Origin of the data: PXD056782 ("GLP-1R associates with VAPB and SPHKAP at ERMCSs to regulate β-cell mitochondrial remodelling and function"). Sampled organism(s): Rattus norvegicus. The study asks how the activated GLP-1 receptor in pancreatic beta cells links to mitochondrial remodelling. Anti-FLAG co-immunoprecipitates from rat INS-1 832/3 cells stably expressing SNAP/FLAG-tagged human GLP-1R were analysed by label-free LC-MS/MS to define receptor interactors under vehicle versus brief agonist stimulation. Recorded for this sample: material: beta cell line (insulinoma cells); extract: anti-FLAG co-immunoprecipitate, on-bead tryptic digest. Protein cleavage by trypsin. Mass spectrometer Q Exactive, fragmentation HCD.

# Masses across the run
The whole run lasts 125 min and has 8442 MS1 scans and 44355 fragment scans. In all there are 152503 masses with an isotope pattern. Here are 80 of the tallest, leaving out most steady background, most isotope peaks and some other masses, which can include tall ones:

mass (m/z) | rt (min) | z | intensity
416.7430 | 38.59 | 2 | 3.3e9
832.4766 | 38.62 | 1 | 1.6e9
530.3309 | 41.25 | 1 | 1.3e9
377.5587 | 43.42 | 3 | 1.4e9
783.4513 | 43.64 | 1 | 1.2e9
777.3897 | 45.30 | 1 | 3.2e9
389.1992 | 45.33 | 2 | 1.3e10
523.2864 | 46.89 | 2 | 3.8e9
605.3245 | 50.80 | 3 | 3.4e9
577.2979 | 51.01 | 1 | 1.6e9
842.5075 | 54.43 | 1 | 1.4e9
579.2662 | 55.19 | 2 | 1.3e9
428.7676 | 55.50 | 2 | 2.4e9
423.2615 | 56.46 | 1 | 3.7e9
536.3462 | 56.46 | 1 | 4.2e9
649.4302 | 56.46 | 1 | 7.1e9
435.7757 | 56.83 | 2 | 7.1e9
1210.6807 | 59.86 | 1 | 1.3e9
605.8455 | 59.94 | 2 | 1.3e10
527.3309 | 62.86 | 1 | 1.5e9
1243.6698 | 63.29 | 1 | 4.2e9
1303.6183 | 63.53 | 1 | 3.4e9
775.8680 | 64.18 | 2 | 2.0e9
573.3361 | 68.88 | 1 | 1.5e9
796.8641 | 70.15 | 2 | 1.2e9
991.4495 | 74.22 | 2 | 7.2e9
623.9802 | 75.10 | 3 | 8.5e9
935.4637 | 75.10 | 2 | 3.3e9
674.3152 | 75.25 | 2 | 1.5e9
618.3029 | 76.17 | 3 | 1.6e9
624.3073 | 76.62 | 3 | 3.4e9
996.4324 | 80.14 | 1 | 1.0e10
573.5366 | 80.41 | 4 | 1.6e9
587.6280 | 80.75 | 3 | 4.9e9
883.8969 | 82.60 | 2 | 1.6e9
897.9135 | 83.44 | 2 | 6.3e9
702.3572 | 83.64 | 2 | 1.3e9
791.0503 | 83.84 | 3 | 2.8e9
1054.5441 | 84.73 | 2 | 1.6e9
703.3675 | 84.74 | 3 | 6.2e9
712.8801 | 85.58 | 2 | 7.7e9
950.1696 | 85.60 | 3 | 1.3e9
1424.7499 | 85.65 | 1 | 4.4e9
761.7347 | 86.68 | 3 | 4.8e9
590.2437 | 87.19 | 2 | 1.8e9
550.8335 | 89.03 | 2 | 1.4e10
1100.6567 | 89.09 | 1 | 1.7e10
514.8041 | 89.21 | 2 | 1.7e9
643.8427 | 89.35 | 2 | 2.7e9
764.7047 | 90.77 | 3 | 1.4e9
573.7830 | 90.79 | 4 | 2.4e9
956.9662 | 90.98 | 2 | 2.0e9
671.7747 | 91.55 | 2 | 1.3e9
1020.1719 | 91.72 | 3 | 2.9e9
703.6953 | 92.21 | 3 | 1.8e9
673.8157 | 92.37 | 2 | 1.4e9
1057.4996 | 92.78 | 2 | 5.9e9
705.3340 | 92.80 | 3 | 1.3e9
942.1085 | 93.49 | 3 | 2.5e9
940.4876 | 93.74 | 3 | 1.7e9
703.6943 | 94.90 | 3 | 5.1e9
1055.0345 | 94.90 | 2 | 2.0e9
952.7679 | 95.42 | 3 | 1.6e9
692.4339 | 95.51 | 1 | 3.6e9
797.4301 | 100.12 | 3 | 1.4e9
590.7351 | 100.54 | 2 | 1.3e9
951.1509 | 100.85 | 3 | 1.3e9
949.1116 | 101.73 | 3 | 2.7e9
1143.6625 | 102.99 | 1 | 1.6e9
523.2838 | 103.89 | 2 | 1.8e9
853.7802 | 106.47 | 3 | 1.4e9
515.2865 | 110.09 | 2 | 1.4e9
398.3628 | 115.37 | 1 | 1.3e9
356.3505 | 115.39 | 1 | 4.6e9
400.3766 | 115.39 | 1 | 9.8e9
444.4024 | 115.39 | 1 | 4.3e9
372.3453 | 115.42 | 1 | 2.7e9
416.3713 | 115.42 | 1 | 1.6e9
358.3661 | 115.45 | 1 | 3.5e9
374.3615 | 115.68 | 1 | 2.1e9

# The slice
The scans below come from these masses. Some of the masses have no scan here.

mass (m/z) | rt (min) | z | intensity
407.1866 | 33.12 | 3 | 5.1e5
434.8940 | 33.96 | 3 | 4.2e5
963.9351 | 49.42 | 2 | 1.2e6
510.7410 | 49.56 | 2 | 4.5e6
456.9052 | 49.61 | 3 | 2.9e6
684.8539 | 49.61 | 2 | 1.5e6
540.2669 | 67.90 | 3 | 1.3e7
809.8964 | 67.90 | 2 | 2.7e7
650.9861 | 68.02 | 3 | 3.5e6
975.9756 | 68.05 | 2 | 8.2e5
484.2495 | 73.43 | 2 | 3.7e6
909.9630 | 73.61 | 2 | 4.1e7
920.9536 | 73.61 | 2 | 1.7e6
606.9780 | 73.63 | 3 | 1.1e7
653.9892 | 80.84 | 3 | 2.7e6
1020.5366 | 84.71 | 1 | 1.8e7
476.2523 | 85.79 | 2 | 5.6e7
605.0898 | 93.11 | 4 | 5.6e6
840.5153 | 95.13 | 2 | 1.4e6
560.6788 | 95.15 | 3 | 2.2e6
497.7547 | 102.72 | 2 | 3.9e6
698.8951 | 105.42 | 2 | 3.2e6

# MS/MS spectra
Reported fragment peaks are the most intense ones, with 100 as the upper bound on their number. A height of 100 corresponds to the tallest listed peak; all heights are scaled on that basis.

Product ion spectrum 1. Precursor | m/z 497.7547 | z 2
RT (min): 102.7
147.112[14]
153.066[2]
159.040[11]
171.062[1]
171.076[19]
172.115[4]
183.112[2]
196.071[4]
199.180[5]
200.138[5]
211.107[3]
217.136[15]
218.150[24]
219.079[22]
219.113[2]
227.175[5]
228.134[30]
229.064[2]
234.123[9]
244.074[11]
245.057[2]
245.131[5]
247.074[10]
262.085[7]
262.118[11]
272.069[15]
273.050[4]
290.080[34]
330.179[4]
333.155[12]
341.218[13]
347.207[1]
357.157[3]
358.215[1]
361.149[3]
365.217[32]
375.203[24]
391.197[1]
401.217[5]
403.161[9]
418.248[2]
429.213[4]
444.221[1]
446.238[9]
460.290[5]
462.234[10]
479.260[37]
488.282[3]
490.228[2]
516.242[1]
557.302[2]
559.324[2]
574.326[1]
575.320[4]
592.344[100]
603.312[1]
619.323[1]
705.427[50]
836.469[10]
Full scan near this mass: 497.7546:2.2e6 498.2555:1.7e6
Interpreted peaks:
m/z 147.112: y1+
m/z 159.040: b1+
m/z 199.180: int IL-CO
m/z 200.138: y2-H2O+
m/z 217.136: int MI-CO
m/z 218.150: y2+
m/z 219.113: int FA
m/z 227.175: int IL
m/z 228.134: int LN
m/z 234.123: int NF-CO
m/z 245.131: int MI
m/z 262.085: a2+
m/z 262.118: int NF
m/z 272.069: b2-H2O+
m/z 290.080: b2+
m/z 333.155: int NFA
m/z 341.218: int ILN
m/z 347.207: y3-H2O+
m/z 358.215: int MIL
m/z 365.217: y3+
m/z 375.203: int LNF
m/z 403.161: b3+
m/z 446.238: int LNFA
m/z 462.234: y4-NH3+
m/z 479.260: y4+
m/z 488.282: int ILNF
m/z 516.242: b4+
m/z 575.320: y5-NH3+
m/z 592.344: y5+
m/z 705.427: y6+
m/z 836.469: y7+
Top candidate: (carb)-DMILNFAK
How sure: 90%
Close rivals: none

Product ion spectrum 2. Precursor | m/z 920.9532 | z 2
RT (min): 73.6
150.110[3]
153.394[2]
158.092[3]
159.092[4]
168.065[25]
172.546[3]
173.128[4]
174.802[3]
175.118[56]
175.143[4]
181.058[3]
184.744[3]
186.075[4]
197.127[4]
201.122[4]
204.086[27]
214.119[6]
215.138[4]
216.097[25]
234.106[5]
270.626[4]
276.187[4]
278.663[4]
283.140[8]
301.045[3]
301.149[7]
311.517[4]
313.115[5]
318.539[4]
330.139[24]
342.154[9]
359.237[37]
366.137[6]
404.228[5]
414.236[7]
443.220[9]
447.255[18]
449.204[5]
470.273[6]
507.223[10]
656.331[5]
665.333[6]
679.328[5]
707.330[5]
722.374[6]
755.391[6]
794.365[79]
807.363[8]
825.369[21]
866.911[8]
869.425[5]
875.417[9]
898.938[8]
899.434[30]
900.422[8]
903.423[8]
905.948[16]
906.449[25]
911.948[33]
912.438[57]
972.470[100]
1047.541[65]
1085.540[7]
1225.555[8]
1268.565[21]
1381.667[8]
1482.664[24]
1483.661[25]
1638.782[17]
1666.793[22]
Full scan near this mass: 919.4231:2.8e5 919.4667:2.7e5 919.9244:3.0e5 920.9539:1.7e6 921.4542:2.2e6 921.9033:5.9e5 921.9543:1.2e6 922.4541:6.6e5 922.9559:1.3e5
Interpreted peaks: no ion series assigned
Top candidate: no confident match

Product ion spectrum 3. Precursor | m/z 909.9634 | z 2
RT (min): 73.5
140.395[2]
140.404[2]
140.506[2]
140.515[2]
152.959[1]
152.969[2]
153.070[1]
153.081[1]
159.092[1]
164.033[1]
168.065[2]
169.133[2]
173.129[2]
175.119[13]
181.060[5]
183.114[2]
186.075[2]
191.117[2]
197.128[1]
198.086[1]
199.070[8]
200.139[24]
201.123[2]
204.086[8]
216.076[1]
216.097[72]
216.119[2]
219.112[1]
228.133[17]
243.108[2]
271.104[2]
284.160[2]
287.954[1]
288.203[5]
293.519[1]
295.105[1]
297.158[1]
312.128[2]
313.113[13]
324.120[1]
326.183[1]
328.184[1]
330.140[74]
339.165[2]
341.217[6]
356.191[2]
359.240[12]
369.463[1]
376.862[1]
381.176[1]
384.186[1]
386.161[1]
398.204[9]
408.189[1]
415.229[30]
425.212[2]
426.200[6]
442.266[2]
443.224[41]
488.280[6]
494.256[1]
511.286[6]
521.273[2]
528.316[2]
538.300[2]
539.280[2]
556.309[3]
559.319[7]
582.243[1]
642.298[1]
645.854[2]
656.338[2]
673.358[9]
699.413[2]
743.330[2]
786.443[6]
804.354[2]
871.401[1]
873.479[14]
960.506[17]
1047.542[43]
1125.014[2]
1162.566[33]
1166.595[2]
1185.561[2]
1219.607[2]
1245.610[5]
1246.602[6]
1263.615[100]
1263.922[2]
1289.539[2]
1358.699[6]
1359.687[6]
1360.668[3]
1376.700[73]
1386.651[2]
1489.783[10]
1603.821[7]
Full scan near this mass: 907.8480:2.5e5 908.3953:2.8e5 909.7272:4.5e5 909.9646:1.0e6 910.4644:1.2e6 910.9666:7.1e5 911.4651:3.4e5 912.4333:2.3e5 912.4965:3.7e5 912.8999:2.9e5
Interpreted peaks:
m/z 173.129: int SL-CO
m/z 175.119: y1+
m/z 183.114: int SL-H2O
m/z 198.086: b2-H2O+
m/z 199.070: b2-NH3+
m/z 200.139: int NI-CO
m/z 201.123: int SL
m/z 216.097: b2+
m/z 228.133: int NI
m/z 243.108: int QN
m/z 288.203: y2+
m/z 312.128: b3-H2O+
m/z 313.113: b3-NH3+
m/z 330.140: b3+
m/z 341.217: int NII
m/z 356.191: int QNI
m/z 359.240: y3+
m/z 415.229: a4+
m/z 425.212: b4-H2O+
m/z 426.200: b4-NH3+
m/z 442.266: int NIIT
m/z 443.224: b4+
m/z 488.280: y4+
m/z 528.316: a5+
m/z 538.300: b5-H2O+
m/z 539.280: b5-NH3+
m/z 556.309: b5+
m/z 559.319: y5+
m/z 656.338: y6-NH3+
m/z 673.358: y6+
m/z 786.443: y7+
m/z 873.479: y8+
m/z 960.506: y9+
m/z 1047.542: y10+
m/z 1162.566: y11+
m/z 1245.610: y12-H2O+
m/z 1263.615: y12+
m/z 1358.699: y13-H2O+
m/z 1376.700: y13+
m/z 1489.783: y14+
m/z 1603.821: y15+
Top candidate: SQNIITDSSSLNAEAIR
How sure: 99%
Close rivals: none

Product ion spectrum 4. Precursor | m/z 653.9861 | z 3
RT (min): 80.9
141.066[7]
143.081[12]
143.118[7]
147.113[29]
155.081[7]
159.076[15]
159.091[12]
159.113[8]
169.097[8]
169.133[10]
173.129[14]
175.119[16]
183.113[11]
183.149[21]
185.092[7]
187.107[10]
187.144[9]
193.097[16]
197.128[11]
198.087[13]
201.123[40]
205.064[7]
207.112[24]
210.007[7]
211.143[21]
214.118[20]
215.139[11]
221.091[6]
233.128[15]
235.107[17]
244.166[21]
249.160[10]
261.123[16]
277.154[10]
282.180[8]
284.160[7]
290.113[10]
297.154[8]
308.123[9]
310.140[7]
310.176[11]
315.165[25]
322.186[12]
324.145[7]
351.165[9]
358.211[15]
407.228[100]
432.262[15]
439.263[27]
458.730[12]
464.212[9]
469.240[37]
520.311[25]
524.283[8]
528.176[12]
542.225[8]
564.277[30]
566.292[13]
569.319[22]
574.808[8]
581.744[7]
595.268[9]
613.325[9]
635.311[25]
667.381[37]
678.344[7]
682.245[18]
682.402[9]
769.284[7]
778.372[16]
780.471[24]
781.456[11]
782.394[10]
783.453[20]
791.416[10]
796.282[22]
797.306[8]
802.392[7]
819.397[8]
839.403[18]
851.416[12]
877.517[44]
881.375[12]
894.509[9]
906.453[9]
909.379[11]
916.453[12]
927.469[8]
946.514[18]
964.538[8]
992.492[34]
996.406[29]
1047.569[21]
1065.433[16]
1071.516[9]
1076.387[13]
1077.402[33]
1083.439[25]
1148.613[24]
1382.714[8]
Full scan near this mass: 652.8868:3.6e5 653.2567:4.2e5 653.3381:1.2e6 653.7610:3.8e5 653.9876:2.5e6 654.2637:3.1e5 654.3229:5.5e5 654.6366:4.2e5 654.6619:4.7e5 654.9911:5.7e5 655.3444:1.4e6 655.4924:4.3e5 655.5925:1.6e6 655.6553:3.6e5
Interpreted peaks:
m/z 147.113: y1+
m/z 169.097: b2-NH3+
m/z 297.154: b3-H2O+
m/z 310.140: int PPD
m/z 310.176: y2+
m/z 315.165: b3+
m/z 358.211: int PLF
m/z 407.228: y3+
m/z 439.263: y7++
m/z 464.212: int PGPPD
m/z 469.240: b5+
m/z 520.311: y4+
m/z 528.176: int PPDCD
m/z 542.225: b11++
m/z 566.292: b6+
m/z 581.744: b12-H2O++
m/z 667.381: y5+
m/z 778.372: b8+
m/z 780.471: y6+
m/z 877.517: y7+
m/z 881.375: b9+
m/z 996.406: b10+
m/z 1065.433: b11-H2O+
m/z 1083.439: b11+
Top candidate: KGEPGPPDCDSPLFLPYK
How sure: 99%
Close rivals: none

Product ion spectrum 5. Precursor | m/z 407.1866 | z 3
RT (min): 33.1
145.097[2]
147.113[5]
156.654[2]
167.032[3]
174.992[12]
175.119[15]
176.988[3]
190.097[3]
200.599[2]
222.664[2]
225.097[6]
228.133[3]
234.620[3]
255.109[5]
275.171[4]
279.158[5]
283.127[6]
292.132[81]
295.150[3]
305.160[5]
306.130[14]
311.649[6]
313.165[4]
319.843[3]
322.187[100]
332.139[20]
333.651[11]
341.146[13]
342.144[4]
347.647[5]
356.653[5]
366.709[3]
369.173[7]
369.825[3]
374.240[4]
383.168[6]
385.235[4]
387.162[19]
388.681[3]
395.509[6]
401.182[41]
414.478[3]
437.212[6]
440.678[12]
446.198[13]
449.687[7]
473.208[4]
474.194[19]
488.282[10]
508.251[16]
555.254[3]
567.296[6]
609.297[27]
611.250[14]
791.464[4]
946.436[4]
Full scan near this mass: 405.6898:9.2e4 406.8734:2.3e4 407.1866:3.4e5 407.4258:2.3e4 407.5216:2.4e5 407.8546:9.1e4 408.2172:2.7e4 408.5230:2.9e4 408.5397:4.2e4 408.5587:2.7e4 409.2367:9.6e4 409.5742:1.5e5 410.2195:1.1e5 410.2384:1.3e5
Interpreted peaks:
m/z 175.119: y1+
m/z 225.097: int SH
m/z 255.109: b2-NH3+
m/z 305.160: y2-NH3+
m/z 306.130: b5++
m/z 322.187: y2+
m/z 347.647: b6-H2O++
m/z 356.653: b6++
m/z 383.168: b7-H2O++
m/z 387.162: b3+
m/z 401.182: precursor-H2O+++
m/z 437.212: y3+
m/z 440.678: b8-H2O++
m/z 446.198: a4+
m/z 449.687: b8++
m/z 474.194: b4+
m/z 508.251: y4+
m/z 609.297: y5+
m/z 611.250: b5+
Top candidate: DRDSHTADFR
How sure: 99%
Close rivals: none

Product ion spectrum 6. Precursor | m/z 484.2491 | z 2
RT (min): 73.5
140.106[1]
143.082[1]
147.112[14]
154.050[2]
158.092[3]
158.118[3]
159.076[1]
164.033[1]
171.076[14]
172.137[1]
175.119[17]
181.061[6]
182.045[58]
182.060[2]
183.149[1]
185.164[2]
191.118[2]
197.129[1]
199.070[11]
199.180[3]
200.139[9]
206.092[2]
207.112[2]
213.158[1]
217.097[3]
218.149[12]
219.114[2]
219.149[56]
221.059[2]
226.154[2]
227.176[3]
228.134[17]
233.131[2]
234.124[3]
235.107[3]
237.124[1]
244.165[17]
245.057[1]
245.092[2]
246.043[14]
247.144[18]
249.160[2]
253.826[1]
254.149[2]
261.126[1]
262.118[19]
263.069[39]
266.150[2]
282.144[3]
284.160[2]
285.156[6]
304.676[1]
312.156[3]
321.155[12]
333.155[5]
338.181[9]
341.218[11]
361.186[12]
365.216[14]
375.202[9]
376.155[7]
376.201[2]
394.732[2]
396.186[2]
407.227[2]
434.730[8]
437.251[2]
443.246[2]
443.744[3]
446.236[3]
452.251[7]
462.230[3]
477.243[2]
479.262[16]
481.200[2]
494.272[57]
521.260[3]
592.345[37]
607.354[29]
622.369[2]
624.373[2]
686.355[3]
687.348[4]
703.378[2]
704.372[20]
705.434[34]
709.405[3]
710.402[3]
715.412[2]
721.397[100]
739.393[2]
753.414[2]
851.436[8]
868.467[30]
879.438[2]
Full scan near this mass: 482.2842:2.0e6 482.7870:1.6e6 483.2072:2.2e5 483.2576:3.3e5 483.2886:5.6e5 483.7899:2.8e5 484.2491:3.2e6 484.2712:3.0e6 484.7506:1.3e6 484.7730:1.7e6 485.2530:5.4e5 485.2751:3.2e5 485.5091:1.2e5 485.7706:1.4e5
Relative to scan 1, this peptide measures about 27.01 Da lighter. The peaks in common include scan 1's y1+, y2+, y3+, y4+, y5+ and y6+. Moved by the same mass: scan 1's b2+ to 263.069, b3+ to 376.155.
Interpreted peaks:
m/z 147.112: y1+
m/z 199.070: b2-CH4SO+
m/z 200.139: y2-H2O+
m/z 218.149: y2+
m/z 245.057: b2-H2O+
m/z 263.069: b2+
m/z 312.156: b3-CH4SO+
m/z 333.155: int NFA
m/z 341.218: int ILN
m/z 365.216: y3+
m/z 375.202: int LNF
m/z 376.155: b3+
m/z 446.236: int LNFA
m/z 452.251: precursor-CH4SO++
m/z 462.230: y4-NH3+
m/z 479.262: y4+
m/z 592.345: y5+
m/z 686.355: b6-CH4SO+
m/z 705.434: y6+
Top candidate: DM(ox)ILNFAK
How sure: 99%
Close rivals: none
Looks chimeric with: VFNLGVYR, charge 2, m/z 484.27; its peaks: y1+ 175.119, b2+ 247.144, y2+ 338.181, b3+ 361.186, y3+ 437.251, y4+ 494.272, y5+ 607.354, y6+ 721.397, y7+ 868.467

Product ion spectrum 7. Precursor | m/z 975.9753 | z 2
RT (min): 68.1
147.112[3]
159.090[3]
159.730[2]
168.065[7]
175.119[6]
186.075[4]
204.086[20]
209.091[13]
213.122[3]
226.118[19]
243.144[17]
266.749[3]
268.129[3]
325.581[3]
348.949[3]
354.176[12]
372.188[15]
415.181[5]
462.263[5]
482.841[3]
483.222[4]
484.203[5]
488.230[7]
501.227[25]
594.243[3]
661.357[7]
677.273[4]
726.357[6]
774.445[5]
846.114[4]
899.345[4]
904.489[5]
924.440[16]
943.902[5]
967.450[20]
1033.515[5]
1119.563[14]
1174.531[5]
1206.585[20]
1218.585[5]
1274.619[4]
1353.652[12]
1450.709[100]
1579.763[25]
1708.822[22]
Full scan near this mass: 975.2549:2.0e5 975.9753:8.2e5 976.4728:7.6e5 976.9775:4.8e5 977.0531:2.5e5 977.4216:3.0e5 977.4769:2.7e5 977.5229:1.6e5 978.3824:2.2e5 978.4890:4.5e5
Interpreted peaks:
m/z 175.119: y1+
m/z 226.118: b2-NH3+
m/z 243.144: b2+
m/z 354.176: b3-H2O+
m/z 372.188: b3+
m/z 462.263: y4+
m/z 483.222: b4-H2O+
m/z 484.203: b4-NH3+
m/z 501.227: b4+
m/z 661.357: y6+
m/z 677.273: int PFSSEE
m/z 774.445: y7+
m/z 967.450: precursor-NH3++
m/z 1119.563: y10+
m/z 1206.585: y11+
m/z 1353.652: y12+
m/z 1450.709: y13+
m/z 1579.763: y14+
m/z 1708.822: y15+
Top candidate: NKEEPFSSEEIQASLSR
How sure: 99%
Close rivals: none

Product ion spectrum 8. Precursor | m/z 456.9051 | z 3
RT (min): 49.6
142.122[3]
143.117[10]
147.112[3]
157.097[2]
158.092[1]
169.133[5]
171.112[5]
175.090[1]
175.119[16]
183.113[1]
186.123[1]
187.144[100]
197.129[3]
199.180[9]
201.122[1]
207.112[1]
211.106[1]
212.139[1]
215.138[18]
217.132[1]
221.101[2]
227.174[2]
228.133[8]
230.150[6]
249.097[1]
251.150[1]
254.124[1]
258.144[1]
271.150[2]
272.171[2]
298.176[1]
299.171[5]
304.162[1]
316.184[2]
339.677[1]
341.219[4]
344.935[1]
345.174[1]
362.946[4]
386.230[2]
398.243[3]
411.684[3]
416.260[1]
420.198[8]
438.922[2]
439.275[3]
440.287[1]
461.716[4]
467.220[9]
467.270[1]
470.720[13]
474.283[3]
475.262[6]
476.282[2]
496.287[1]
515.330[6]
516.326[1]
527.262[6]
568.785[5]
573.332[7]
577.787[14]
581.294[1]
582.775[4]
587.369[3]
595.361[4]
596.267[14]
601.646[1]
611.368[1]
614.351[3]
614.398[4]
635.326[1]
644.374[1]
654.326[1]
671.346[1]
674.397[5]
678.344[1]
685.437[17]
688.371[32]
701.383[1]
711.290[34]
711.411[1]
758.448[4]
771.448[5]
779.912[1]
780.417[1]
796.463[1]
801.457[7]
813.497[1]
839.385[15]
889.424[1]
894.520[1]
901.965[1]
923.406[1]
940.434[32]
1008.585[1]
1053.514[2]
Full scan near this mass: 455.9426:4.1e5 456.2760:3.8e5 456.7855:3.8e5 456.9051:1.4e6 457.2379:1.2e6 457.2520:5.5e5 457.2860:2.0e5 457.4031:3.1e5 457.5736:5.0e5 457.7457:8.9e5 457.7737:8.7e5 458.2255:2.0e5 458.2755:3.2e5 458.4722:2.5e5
Interpreted peaks:
m/z 158.092: y1-NH3+
m/z 175.119: y1+
m/z 187.144: a2+
m/z 197.129: b2-H2O+
m/z 212.139: int TK-H2O
m/z 215.138: b2+
m/z 230.150: int TK
m/z 298.176: b3-H2O+
m/z 304.162: y2+
m/z 316.184: b3+
m/z 345.174: int TKD
m/z 411.684: y6-NH3++
m/z 420.198: y6++
m/z 461.716: y7-H2O++
m/z 467.220: y3+
m/z 470.720: y7++
m/z 527.262: y8++
m/z 568.785: y9-H2O++
m/z 577.787: y9++
m/z 596.267: y4+
m/z 711.290: y5+
m/z 839.385: y6+
m/z 923.406: y7-NH3+
m/z 940.434: y7+
m/z 1053.514: y8+
Top candidate: TLTLTKDEYER
How sure: 99%
Close rivals: none

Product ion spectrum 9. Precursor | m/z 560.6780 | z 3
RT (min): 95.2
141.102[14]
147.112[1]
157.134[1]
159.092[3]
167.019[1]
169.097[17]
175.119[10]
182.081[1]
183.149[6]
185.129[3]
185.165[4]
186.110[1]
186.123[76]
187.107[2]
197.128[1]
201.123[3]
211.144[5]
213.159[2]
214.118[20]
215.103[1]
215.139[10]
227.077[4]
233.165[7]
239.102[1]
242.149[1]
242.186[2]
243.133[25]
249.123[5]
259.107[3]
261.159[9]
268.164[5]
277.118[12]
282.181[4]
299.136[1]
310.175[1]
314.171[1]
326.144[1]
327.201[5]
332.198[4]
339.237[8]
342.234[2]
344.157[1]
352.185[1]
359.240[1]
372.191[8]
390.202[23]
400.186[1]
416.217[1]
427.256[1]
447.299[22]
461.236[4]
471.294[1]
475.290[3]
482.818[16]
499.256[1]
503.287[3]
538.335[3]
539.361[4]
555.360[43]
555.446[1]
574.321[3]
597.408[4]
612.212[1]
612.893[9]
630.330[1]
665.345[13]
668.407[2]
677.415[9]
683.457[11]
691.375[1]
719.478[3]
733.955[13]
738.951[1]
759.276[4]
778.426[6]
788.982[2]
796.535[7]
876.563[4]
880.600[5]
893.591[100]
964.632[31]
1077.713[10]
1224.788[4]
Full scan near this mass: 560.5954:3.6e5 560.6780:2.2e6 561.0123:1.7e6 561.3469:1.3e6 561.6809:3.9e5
Interpreted peaks:
m/z 141.102: int AP-CO
m/z 157.134: int LA-CO
m/z 169.097: int AP
m/z 175.119: y1+
m/z 183.149: int PL-CO
m/z 185.129: int LA
m/z 185.165: int VL-CO
m/z 186.123: a2+
m/z 197.128: int PV
m/z 211.144: int PL
m/z 213.159: int VL
m/z 214.118: b2+
m/z 215.139: int LE-CO
m/z 233.165: int FL-CO
m/z 242.186: int LK
m/z 243.133: int LE
m/z 249.123: int EF-CO
m/z 259.107: int EF-H2O
m/z 261.159: int FL
m/z 268.164: int PVA
m/z 277.118: int EF
m/z 282.181: int LAP
m/z 310.175: b3-NH3+
m/z 327.201: b3+
m/z 332.198: int FLA
m/z 339.237: int PLK
m/z 342.234: y6++
m/z 359.240: y3+
m/z 372.191: int LEF-H2O
m/z 390.202: int LEF
m/z 447.299: y8++
m/z 461.236: int EFLA
m/z 482.818: y9++
m/z 503.287: int LEFL
m/z 538.335: y5-NH3+
m/z 539.361: y10++
m/z 555.360: y5+
m/z 612.893: y11++
m/z 668.407: y12-H2O++
m/z 677.415: y12++
m/z 683.457: y6+
m/z 733.955: y13++
m/z 796.535: y7+
m/z 876.563: y8-NH3+
m/z 893.591: y8+
m/z 964.632: y9+
m/z 1077.713: y10+
m/z 1224.788: y11+
Top candidate: NVLEFLAPLKPVAIR
How sure: 99%
Close rivals: none

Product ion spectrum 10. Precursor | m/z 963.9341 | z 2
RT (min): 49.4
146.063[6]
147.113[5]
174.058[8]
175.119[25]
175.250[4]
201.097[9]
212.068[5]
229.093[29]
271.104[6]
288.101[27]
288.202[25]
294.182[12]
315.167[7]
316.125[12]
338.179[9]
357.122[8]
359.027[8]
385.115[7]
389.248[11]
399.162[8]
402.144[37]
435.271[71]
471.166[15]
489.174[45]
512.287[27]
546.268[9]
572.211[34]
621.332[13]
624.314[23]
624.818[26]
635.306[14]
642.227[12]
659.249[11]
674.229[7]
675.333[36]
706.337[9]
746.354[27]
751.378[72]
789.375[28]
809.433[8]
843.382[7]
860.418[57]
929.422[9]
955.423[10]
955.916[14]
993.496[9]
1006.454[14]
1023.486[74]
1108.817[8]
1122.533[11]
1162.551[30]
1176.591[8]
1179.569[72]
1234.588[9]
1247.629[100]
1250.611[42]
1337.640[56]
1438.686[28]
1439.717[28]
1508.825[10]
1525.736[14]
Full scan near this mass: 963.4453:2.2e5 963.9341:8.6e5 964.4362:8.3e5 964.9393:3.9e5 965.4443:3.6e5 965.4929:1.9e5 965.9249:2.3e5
Interpreted peaks:
m/z 146.063: a1+
m/z 147.113: y1+
m/z 174.058: b1+
m/z 201.097: int NN-CO
m/z 229.093: int NN
m/z 288.101: b2+
m/z 315.167: int SAGV
m/z 316.125: int NNS
m/z 385.115: b3-NH3+
m/z 389.248: y3+
m/z 402.144: b3+
m/z 471.166: b4-H2O+
m/z 489.174: b4+
m/z 572.211: b5-H2O+
m/z 659.249: b6-H2O+
m/z 675.333: y6+
m/z 789.375: y7+
m/z 843.382: y8-NH3+
m/z 860.418: y8+
m/z 955.423: precursor-NH3++
m/z 1006.454: y9-NH3+
m/z 1023.486: y9+
m/z 1122.533: y10+
m/z 1162.551: y11-NH3+
m/z 1179.569: y11+
m/z 1250.611: y12+
m/z 1337.640: y13+
m/z 1438.686: y14+
m/z 1525.736: y15+
Top candidate: (ac)-MNNSTSAGVYANGNDNKK
How sure: 99%
Close rivals: none

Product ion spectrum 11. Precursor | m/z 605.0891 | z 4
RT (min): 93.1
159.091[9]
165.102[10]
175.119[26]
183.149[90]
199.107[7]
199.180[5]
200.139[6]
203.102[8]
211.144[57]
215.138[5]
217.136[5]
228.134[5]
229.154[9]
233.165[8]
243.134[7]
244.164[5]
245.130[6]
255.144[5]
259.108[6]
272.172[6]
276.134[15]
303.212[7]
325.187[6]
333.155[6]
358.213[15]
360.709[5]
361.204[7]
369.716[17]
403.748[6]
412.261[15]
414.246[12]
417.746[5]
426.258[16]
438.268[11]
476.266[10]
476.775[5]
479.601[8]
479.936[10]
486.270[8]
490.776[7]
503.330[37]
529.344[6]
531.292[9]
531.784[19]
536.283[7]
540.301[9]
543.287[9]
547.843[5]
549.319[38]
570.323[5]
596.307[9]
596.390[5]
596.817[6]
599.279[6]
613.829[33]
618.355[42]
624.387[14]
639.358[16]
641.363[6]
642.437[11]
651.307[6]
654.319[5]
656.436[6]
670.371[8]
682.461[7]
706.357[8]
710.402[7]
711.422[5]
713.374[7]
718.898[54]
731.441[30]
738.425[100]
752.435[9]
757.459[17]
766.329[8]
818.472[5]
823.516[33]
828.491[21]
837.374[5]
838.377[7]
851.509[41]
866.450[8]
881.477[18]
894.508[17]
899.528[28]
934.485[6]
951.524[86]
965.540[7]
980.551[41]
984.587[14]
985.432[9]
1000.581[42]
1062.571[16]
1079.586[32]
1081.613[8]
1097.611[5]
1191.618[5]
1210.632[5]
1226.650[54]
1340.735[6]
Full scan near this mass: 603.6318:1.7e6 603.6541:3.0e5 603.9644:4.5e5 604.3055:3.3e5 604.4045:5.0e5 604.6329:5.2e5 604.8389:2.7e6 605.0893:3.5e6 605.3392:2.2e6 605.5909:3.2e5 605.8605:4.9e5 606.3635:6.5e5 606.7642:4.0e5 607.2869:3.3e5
Interpreted peaks:
m/z 175.119: y1+
m/z 361.204: y6-NH3++
m/z 369.716: y6++
m/z 417.746: y7-NH3++
m/z 426.258: y7++
m/z 738.425: y6+
m/z 752.435: y14++
m/z 851.509: y7+
Top candidate: LGLGSPFPSGSAVPGLQLPPQQLR at M+1
How sure: 50%
Close rivals: LGLGSPFPSGSAVPGLQ(deam)LPPQQLR [5%]
Either deamidation, or the instrument picked a heavier isotope.

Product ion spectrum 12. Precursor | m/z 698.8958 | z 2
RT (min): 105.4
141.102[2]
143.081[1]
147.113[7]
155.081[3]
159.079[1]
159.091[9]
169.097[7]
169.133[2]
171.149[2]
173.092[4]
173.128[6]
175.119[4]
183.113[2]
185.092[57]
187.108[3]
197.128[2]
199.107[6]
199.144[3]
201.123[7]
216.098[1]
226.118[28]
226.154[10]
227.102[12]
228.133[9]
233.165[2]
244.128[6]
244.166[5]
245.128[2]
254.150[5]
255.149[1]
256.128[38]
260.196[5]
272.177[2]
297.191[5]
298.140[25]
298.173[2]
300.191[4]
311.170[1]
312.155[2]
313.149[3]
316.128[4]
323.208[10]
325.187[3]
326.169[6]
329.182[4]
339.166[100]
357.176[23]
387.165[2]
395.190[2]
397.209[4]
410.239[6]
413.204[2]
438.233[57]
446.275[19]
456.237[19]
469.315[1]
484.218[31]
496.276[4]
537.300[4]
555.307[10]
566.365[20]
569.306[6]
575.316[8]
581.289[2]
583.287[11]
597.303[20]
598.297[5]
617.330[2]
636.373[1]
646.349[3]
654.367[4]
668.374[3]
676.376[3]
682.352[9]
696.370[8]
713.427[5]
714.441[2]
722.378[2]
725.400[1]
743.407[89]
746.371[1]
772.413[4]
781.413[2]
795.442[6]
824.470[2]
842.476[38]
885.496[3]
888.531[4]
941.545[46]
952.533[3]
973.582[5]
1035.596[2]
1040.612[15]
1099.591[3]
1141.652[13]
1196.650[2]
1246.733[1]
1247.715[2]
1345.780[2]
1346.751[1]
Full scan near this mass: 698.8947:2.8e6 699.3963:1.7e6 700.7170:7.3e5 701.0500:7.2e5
Interpreted peaks:
m/z 141.102: int PA-CO
m/z 143.081: int AA
m/z 147.113: y1+
m/z 155.081: int AT-H2O
m/z 159.091: immonium W
m/z 169.097: int PA
m/z 169.133: int VP-CO
m/z 171.149: int VV-CO
m/z 173.092: int AT
m/z 173.128: int TV-CO
m/z 183.113: int TV-H2O
m/z 185.092: b2+
m/z 197.128: int VP
m/z 199.144: int VV
m/z 201.123: int TV
m/z 226.118: int AAT-H2O
m/z 228.133: a3+
m/z 244.128: int AAT
m/z 256.128: b3+
m/z 260.196: y2+
m/z 298.140: int PAE
m/z 300.191: int TVV
m/z 316.128: int EW
m/z 329.182: a4+
m/z 339.166: b4-H2O+
m/z 357.176: b4+
m/z 387.165: int AEW
m/z 397.209: int VPAE
m/z 438.233: b5-H2O+
m/z 446.275: y3+
m/z 484.218: int PAEW
m/z 537.300: b6-H2O+
m/z 555.307: b6+
m/z 575.316: y4+
m/z 597.303: int PAEWI
m/z 636.373: b7-H2O+
m/z 646.349: y5+
m/z 725.400: y6-H2O+
m/z 743.407: y6+
m/z 824.470: y7-H2O+
m/z 842.476: y7+
m/z 941.545: y8+
m/z 1040.612: y9+
m/z 1141.652: y10+
Top candidate: (ac)-AAATVVVPAEWIK
How sure: 99%
Close rivals: none

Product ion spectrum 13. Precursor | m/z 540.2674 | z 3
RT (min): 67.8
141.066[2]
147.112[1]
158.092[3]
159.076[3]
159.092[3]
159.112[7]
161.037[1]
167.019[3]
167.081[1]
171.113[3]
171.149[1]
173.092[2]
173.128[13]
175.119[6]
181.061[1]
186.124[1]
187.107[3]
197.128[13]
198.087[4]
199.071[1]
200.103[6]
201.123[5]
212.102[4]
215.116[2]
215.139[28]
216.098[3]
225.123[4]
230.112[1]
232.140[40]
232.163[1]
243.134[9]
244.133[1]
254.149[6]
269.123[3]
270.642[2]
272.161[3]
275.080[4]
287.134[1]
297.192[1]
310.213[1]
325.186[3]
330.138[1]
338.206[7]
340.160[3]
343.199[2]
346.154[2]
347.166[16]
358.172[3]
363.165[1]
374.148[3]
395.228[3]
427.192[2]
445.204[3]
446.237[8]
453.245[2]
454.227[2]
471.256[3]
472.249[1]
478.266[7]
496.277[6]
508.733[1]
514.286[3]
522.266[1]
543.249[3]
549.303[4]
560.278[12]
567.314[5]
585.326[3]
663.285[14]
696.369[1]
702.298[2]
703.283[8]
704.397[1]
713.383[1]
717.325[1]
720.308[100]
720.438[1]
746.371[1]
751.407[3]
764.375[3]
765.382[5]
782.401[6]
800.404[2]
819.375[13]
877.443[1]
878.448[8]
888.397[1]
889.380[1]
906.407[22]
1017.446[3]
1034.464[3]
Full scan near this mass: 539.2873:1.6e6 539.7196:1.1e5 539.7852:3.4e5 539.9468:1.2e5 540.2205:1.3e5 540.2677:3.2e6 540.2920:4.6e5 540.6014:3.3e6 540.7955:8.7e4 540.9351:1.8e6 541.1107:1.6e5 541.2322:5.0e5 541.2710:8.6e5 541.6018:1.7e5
Interpreted peaks:
m/z 141.066: int GT-H2O
m/z 158.092: y1-NH3+
m/z 159.076: int GT
m/z 159.112: int SV-CO
m/z 161.037: int GC
m/z 171.113: int LG
m/z 173.092: int TA
m/z 175.119: y1+
m/z 187.107: int SV
m/z 198.087: int QS-H2O
m/z 200.103: int AQ
m/z 212.102: int GTA-H2O
m/z 215.116: y2-NH3+
m/z 215.139: a2+
m/z 216.098: int QS
m/z 225.123: b2-H2O+
m/z 230.112: int GTA
m/z 232.140: y2+
m/z 243.134: b2+
m/z 254.149: int LGT-H2O
m/z 269.123: int AQS-H2O
m/z 272.161: int LGT
m/z 275.080: int GCN
m/z 287.134: int AQS
m/z 330.138: y3-NH3+
m/z 338.206: b3-H2O+
m/z 343.199: int LGTA
m/z 347.166: y3+
m/z 358.172: int GTAQ
m/z 374.148: int VGCN
m/z 395.228: b4-H2O+
m/z 446.237: y4+
m/z 496.277: b5-H2O+
m/z 508.733: y10-H2O++
m/z 514.286: b5+
m/z 543.249: y5-NH3+
m/z 560.278: y5+
m/z 567.314: b6-H2O+
m/z 585.326: b6+
m/z 663.285: y6+
m/z 702.298: y7-H2O+
m/z 703.283: y7-NH3+
m/z 713.383: b7+
m/z 720.308: y7+
m/z 782.401: b8-H2O+
m/z 819.375: y8+
m/z 888.397: y9-H2O+
m/z 889.380: y9-NH3+
m/z 906.407: y9+
m/z 1017.446: y10-NH3+
m/z 1034.464: y10+
Top candidate: EILGTAQSVGCNVDGR
How sure: 99%
Close rivals: none

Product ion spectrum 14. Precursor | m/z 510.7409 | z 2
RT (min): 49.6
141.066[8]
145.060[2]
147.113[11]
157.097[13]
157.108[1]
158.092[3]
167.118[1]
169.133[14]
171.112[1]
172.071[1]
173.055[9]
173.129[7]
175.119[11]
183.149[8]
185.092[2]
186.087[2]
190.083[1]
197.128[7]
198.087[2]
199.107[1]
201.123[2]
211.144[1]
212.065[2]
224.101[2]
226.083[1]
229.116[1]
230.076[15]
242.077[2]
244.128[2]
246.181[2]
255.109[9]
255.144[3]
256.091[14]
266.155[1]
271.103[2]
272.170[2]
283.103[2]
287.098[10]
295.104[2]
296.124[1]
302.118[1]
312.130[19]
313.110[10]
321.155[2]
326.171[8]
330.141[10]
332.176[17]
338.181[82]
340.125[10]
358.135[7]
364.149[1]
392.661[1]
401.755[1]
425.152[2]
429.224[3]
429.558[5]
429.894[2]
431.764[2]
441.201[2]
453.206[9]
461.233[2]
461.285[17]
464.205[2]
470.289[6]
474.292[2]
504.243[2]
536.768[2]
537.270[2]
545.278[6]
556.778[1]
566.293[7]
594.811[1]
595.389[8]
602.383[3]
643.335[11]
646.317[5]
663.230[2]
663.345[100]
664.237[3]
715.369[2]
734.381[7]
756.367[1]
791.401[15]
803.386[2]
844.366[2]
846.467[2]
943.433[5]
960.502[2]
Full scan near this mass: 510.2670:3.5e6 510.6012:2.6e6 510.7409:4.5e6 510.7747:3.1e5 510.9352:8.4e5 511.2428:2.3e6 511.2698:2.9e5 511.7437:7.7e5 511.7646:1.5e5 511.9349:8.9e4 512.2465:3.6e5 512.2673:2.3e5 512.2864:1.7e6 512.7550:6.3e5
Interpreted peaks:
m/z 145.060: int GD-CO
m/z 157.108: y1-H2O+
m/z 158.092: y1-NH3+
m/z 173.055: int GD
m/z 175.119: y1+
m/z 183.149: int PI-CO
m/z 201.123: int ID-CO
m/z 211.144: int PI
m/z 212.065: b3-H2O+
m/z 229.116: int ID
m/z 230.076: b3+
m/z 287.098: b4+
m/z 321.155: y2-NH3+
m/z 326.171: int PID
m/z 330.141: a5+
m/z 332.176: y5++
m/z 338.181: y2+
m/z 340.125: b5-H2O+
m/z 358.135: b5+
m/z 453.206: y3+
m/z 566.293: y4+
m/z 646.317: y5-NH3+
m/z 663.345: y5+
m/z 734.381: y6+
m/z 791.401: y7+
Top candidate: GGDGAPIDYR
How sure: 99%
Close rivals: none

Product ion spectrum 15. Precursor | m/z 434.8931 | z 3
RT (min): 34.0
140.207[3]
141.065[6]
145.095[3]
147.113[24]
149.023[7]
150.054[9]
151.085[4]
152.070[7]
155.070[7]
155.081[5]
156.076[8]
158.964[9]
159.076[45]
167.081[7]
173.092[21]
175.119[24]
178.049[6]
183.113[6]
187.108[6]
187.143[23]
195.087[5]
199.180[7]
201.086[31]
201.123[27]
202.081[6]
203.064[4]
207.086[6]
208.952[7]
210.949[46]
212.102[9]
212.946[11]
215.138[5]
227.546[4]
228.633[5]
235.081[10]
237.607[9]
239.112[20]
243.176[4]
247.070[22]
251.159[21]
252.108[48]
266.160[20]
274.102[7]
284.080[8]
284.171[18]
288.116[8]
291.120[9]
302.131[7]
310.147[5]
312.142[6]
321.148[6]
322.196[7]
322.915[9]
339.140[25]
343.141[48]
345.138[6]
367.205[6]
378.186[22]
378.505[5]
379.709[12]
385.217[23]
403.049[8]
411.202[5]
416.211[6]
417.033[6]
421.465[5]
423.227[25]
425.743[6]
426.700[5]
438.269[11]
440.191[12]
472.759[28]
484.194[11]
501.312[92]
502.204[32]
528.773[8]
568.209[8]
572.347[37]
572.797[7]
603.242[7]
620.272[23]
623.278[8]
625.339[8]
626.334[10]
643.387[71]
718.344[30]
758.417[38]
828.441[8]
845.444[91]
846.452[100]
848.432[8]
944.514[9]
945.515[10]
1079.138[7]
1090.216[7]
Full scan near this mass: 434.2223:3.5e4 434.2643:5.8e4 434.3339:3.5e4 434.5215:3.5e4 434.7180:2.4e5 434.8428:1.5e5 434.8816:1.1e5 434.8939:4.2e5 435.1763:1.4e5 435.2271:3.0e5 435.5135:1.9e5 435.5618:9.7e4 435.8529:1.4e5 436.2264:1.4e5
Interpreted peaks:
m/z 141.065: b2-H2O+
m/z 159.076: b2+
m/z 175.119: y1+
m/z 212.102: b3-H2O+
m/z 251.159: y4++
m/z 274.102: int SDA
m/z 288.116: int SAE
m/z 302.131: int VSD
m/z 322.196: y6++
m/z 345.138: int SDAA
m/z 379.709: y7++
m/z 423.227: y8++
m/z 472.759: y9++
m/z 501.312: y4+
m/z 528.773: y10-NH3++
m/z 572.347: y5+
m/z 572.797: y11++
m/z 643.387: y6+
m/z 758.417: y7+
m/z 845.444: y8+
m/z 944.514: y9+
m/z 945.515: y9+ M+1
Top candidate: ASAEVSDAAPTKR
How sure: 99%
Close rivals: none

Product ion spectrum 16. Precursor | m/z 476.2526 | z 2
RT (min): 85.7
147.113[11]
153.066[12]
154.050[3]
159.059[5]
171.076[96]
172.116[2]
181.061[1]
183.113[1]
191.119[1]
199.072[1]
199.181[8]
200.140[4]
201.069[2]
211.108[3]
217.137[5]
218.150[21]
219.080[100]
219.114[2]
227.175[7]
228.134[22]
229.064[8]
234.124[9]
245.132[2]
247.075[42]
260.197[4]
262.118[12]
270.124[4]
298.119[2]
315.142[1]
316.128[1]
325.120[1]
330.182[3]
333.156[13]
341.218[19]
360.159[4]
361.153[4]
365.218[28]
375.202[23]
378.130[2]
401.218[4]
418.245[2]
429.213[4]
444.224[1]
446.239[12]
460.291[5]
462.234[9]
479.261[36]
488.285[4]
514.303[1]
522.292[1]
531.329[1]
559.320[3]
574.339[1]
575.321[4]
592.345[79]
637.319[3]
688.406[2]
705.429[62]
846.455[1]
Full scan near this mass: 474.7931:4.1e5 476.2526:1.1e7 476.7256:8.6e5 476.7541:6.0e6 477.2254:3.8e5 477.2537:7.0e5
Compared with scan 6, the neutral mass is about 15.99 Da lighter. The peaks in common include scan 6's y1+, y2+, y3+, y4+, y5+ and y6+. Shifted by that mass: scan 6's b2+ to 247.075, b3+ to 360.159.
Interpreted peaks:
m/z 147.113: y1+
m/z 191.119: int FA-CO
m/z 199.181: int IL-CO
m/z 200.140: y2-H2O+
m/z 217.137: int MI-CO
m/z 218.150: y2+
m/z 219.080: a2+
m/z 219.114: int FA
m/z 227.175: int IL
m/z 228.134: int LN
m/z 229.064: b2-H2O+
m/z 234.124: int NF-CO
m/z 245.132: int MI
m/z 247.075: b2+
m/z 262.118: int NF
m/z 333.156: int NFA
m/z 341.218: int ILN
m/z 360.159: b3+
m/z 365.218: y3+
m/z 375.202: int LNF
m/z 446.239: int LNFA
m/z 462.234: y4-NH3+
m/z 479.261: y4+
m/z 488.285: int ILNF
m/z 575.321: y5-NH3+
m/z 592.345: y5+
m/z 688.406: y6-NH3+
m/z 705.429: y6+
Top candidate: DMILNFAK
How sure: 99%
Close rivals: none

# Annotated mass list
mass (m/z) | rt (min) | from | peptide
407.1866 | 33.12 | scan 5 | DRDSHTADFR
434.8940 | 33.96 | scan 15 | ASAEVSDAAPTKR
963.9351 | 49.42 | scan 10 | (ac)-MNNSTSAGVYANGNDNKK
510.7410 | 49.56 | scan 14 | GGDGAPIDYR
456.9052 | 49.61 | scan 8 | TLTLTKDEYER
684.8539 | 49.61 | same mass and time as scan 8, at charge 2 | TLTLTKDEYER
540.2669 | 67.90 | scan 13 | EILGTAQSVGCNVDGR
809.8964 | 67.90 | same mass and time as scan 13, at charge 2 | EILGTAQSVGCNVDGR
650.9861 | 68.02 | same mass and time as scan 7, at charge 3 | NKEEPFSSEEIQASLSR
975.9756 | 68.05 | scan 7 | NKEEPFSSEEIQASLSR
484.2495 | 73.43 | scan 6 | DM(ox)ILNFAK
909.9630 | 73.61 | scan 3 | SQNIITDSSSLNAEAIR
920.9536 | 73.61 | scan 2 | unknown
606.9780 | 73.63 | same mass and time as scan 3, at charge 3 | SQNIITDSSSLNAEAIR
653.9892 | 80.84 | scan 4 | KGEPGPPDCDSPLFLPYK
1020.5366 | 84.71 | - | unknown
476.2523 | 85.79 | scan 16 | DMILNFAK
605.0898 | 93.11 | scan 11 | LGLGSPFPSGSAVPGLQLPPQQLR at M+1 (uncertain)
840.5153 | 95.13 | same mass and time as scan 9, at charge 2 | NVLEFLAPLKPVAIR
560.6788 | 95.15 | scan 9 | NVLEFLAPLKPVAIR
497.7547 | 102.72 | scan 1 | (carb)-DMILNFAK
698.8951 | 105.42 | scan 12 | (ac)-AAATVVVPAEWIK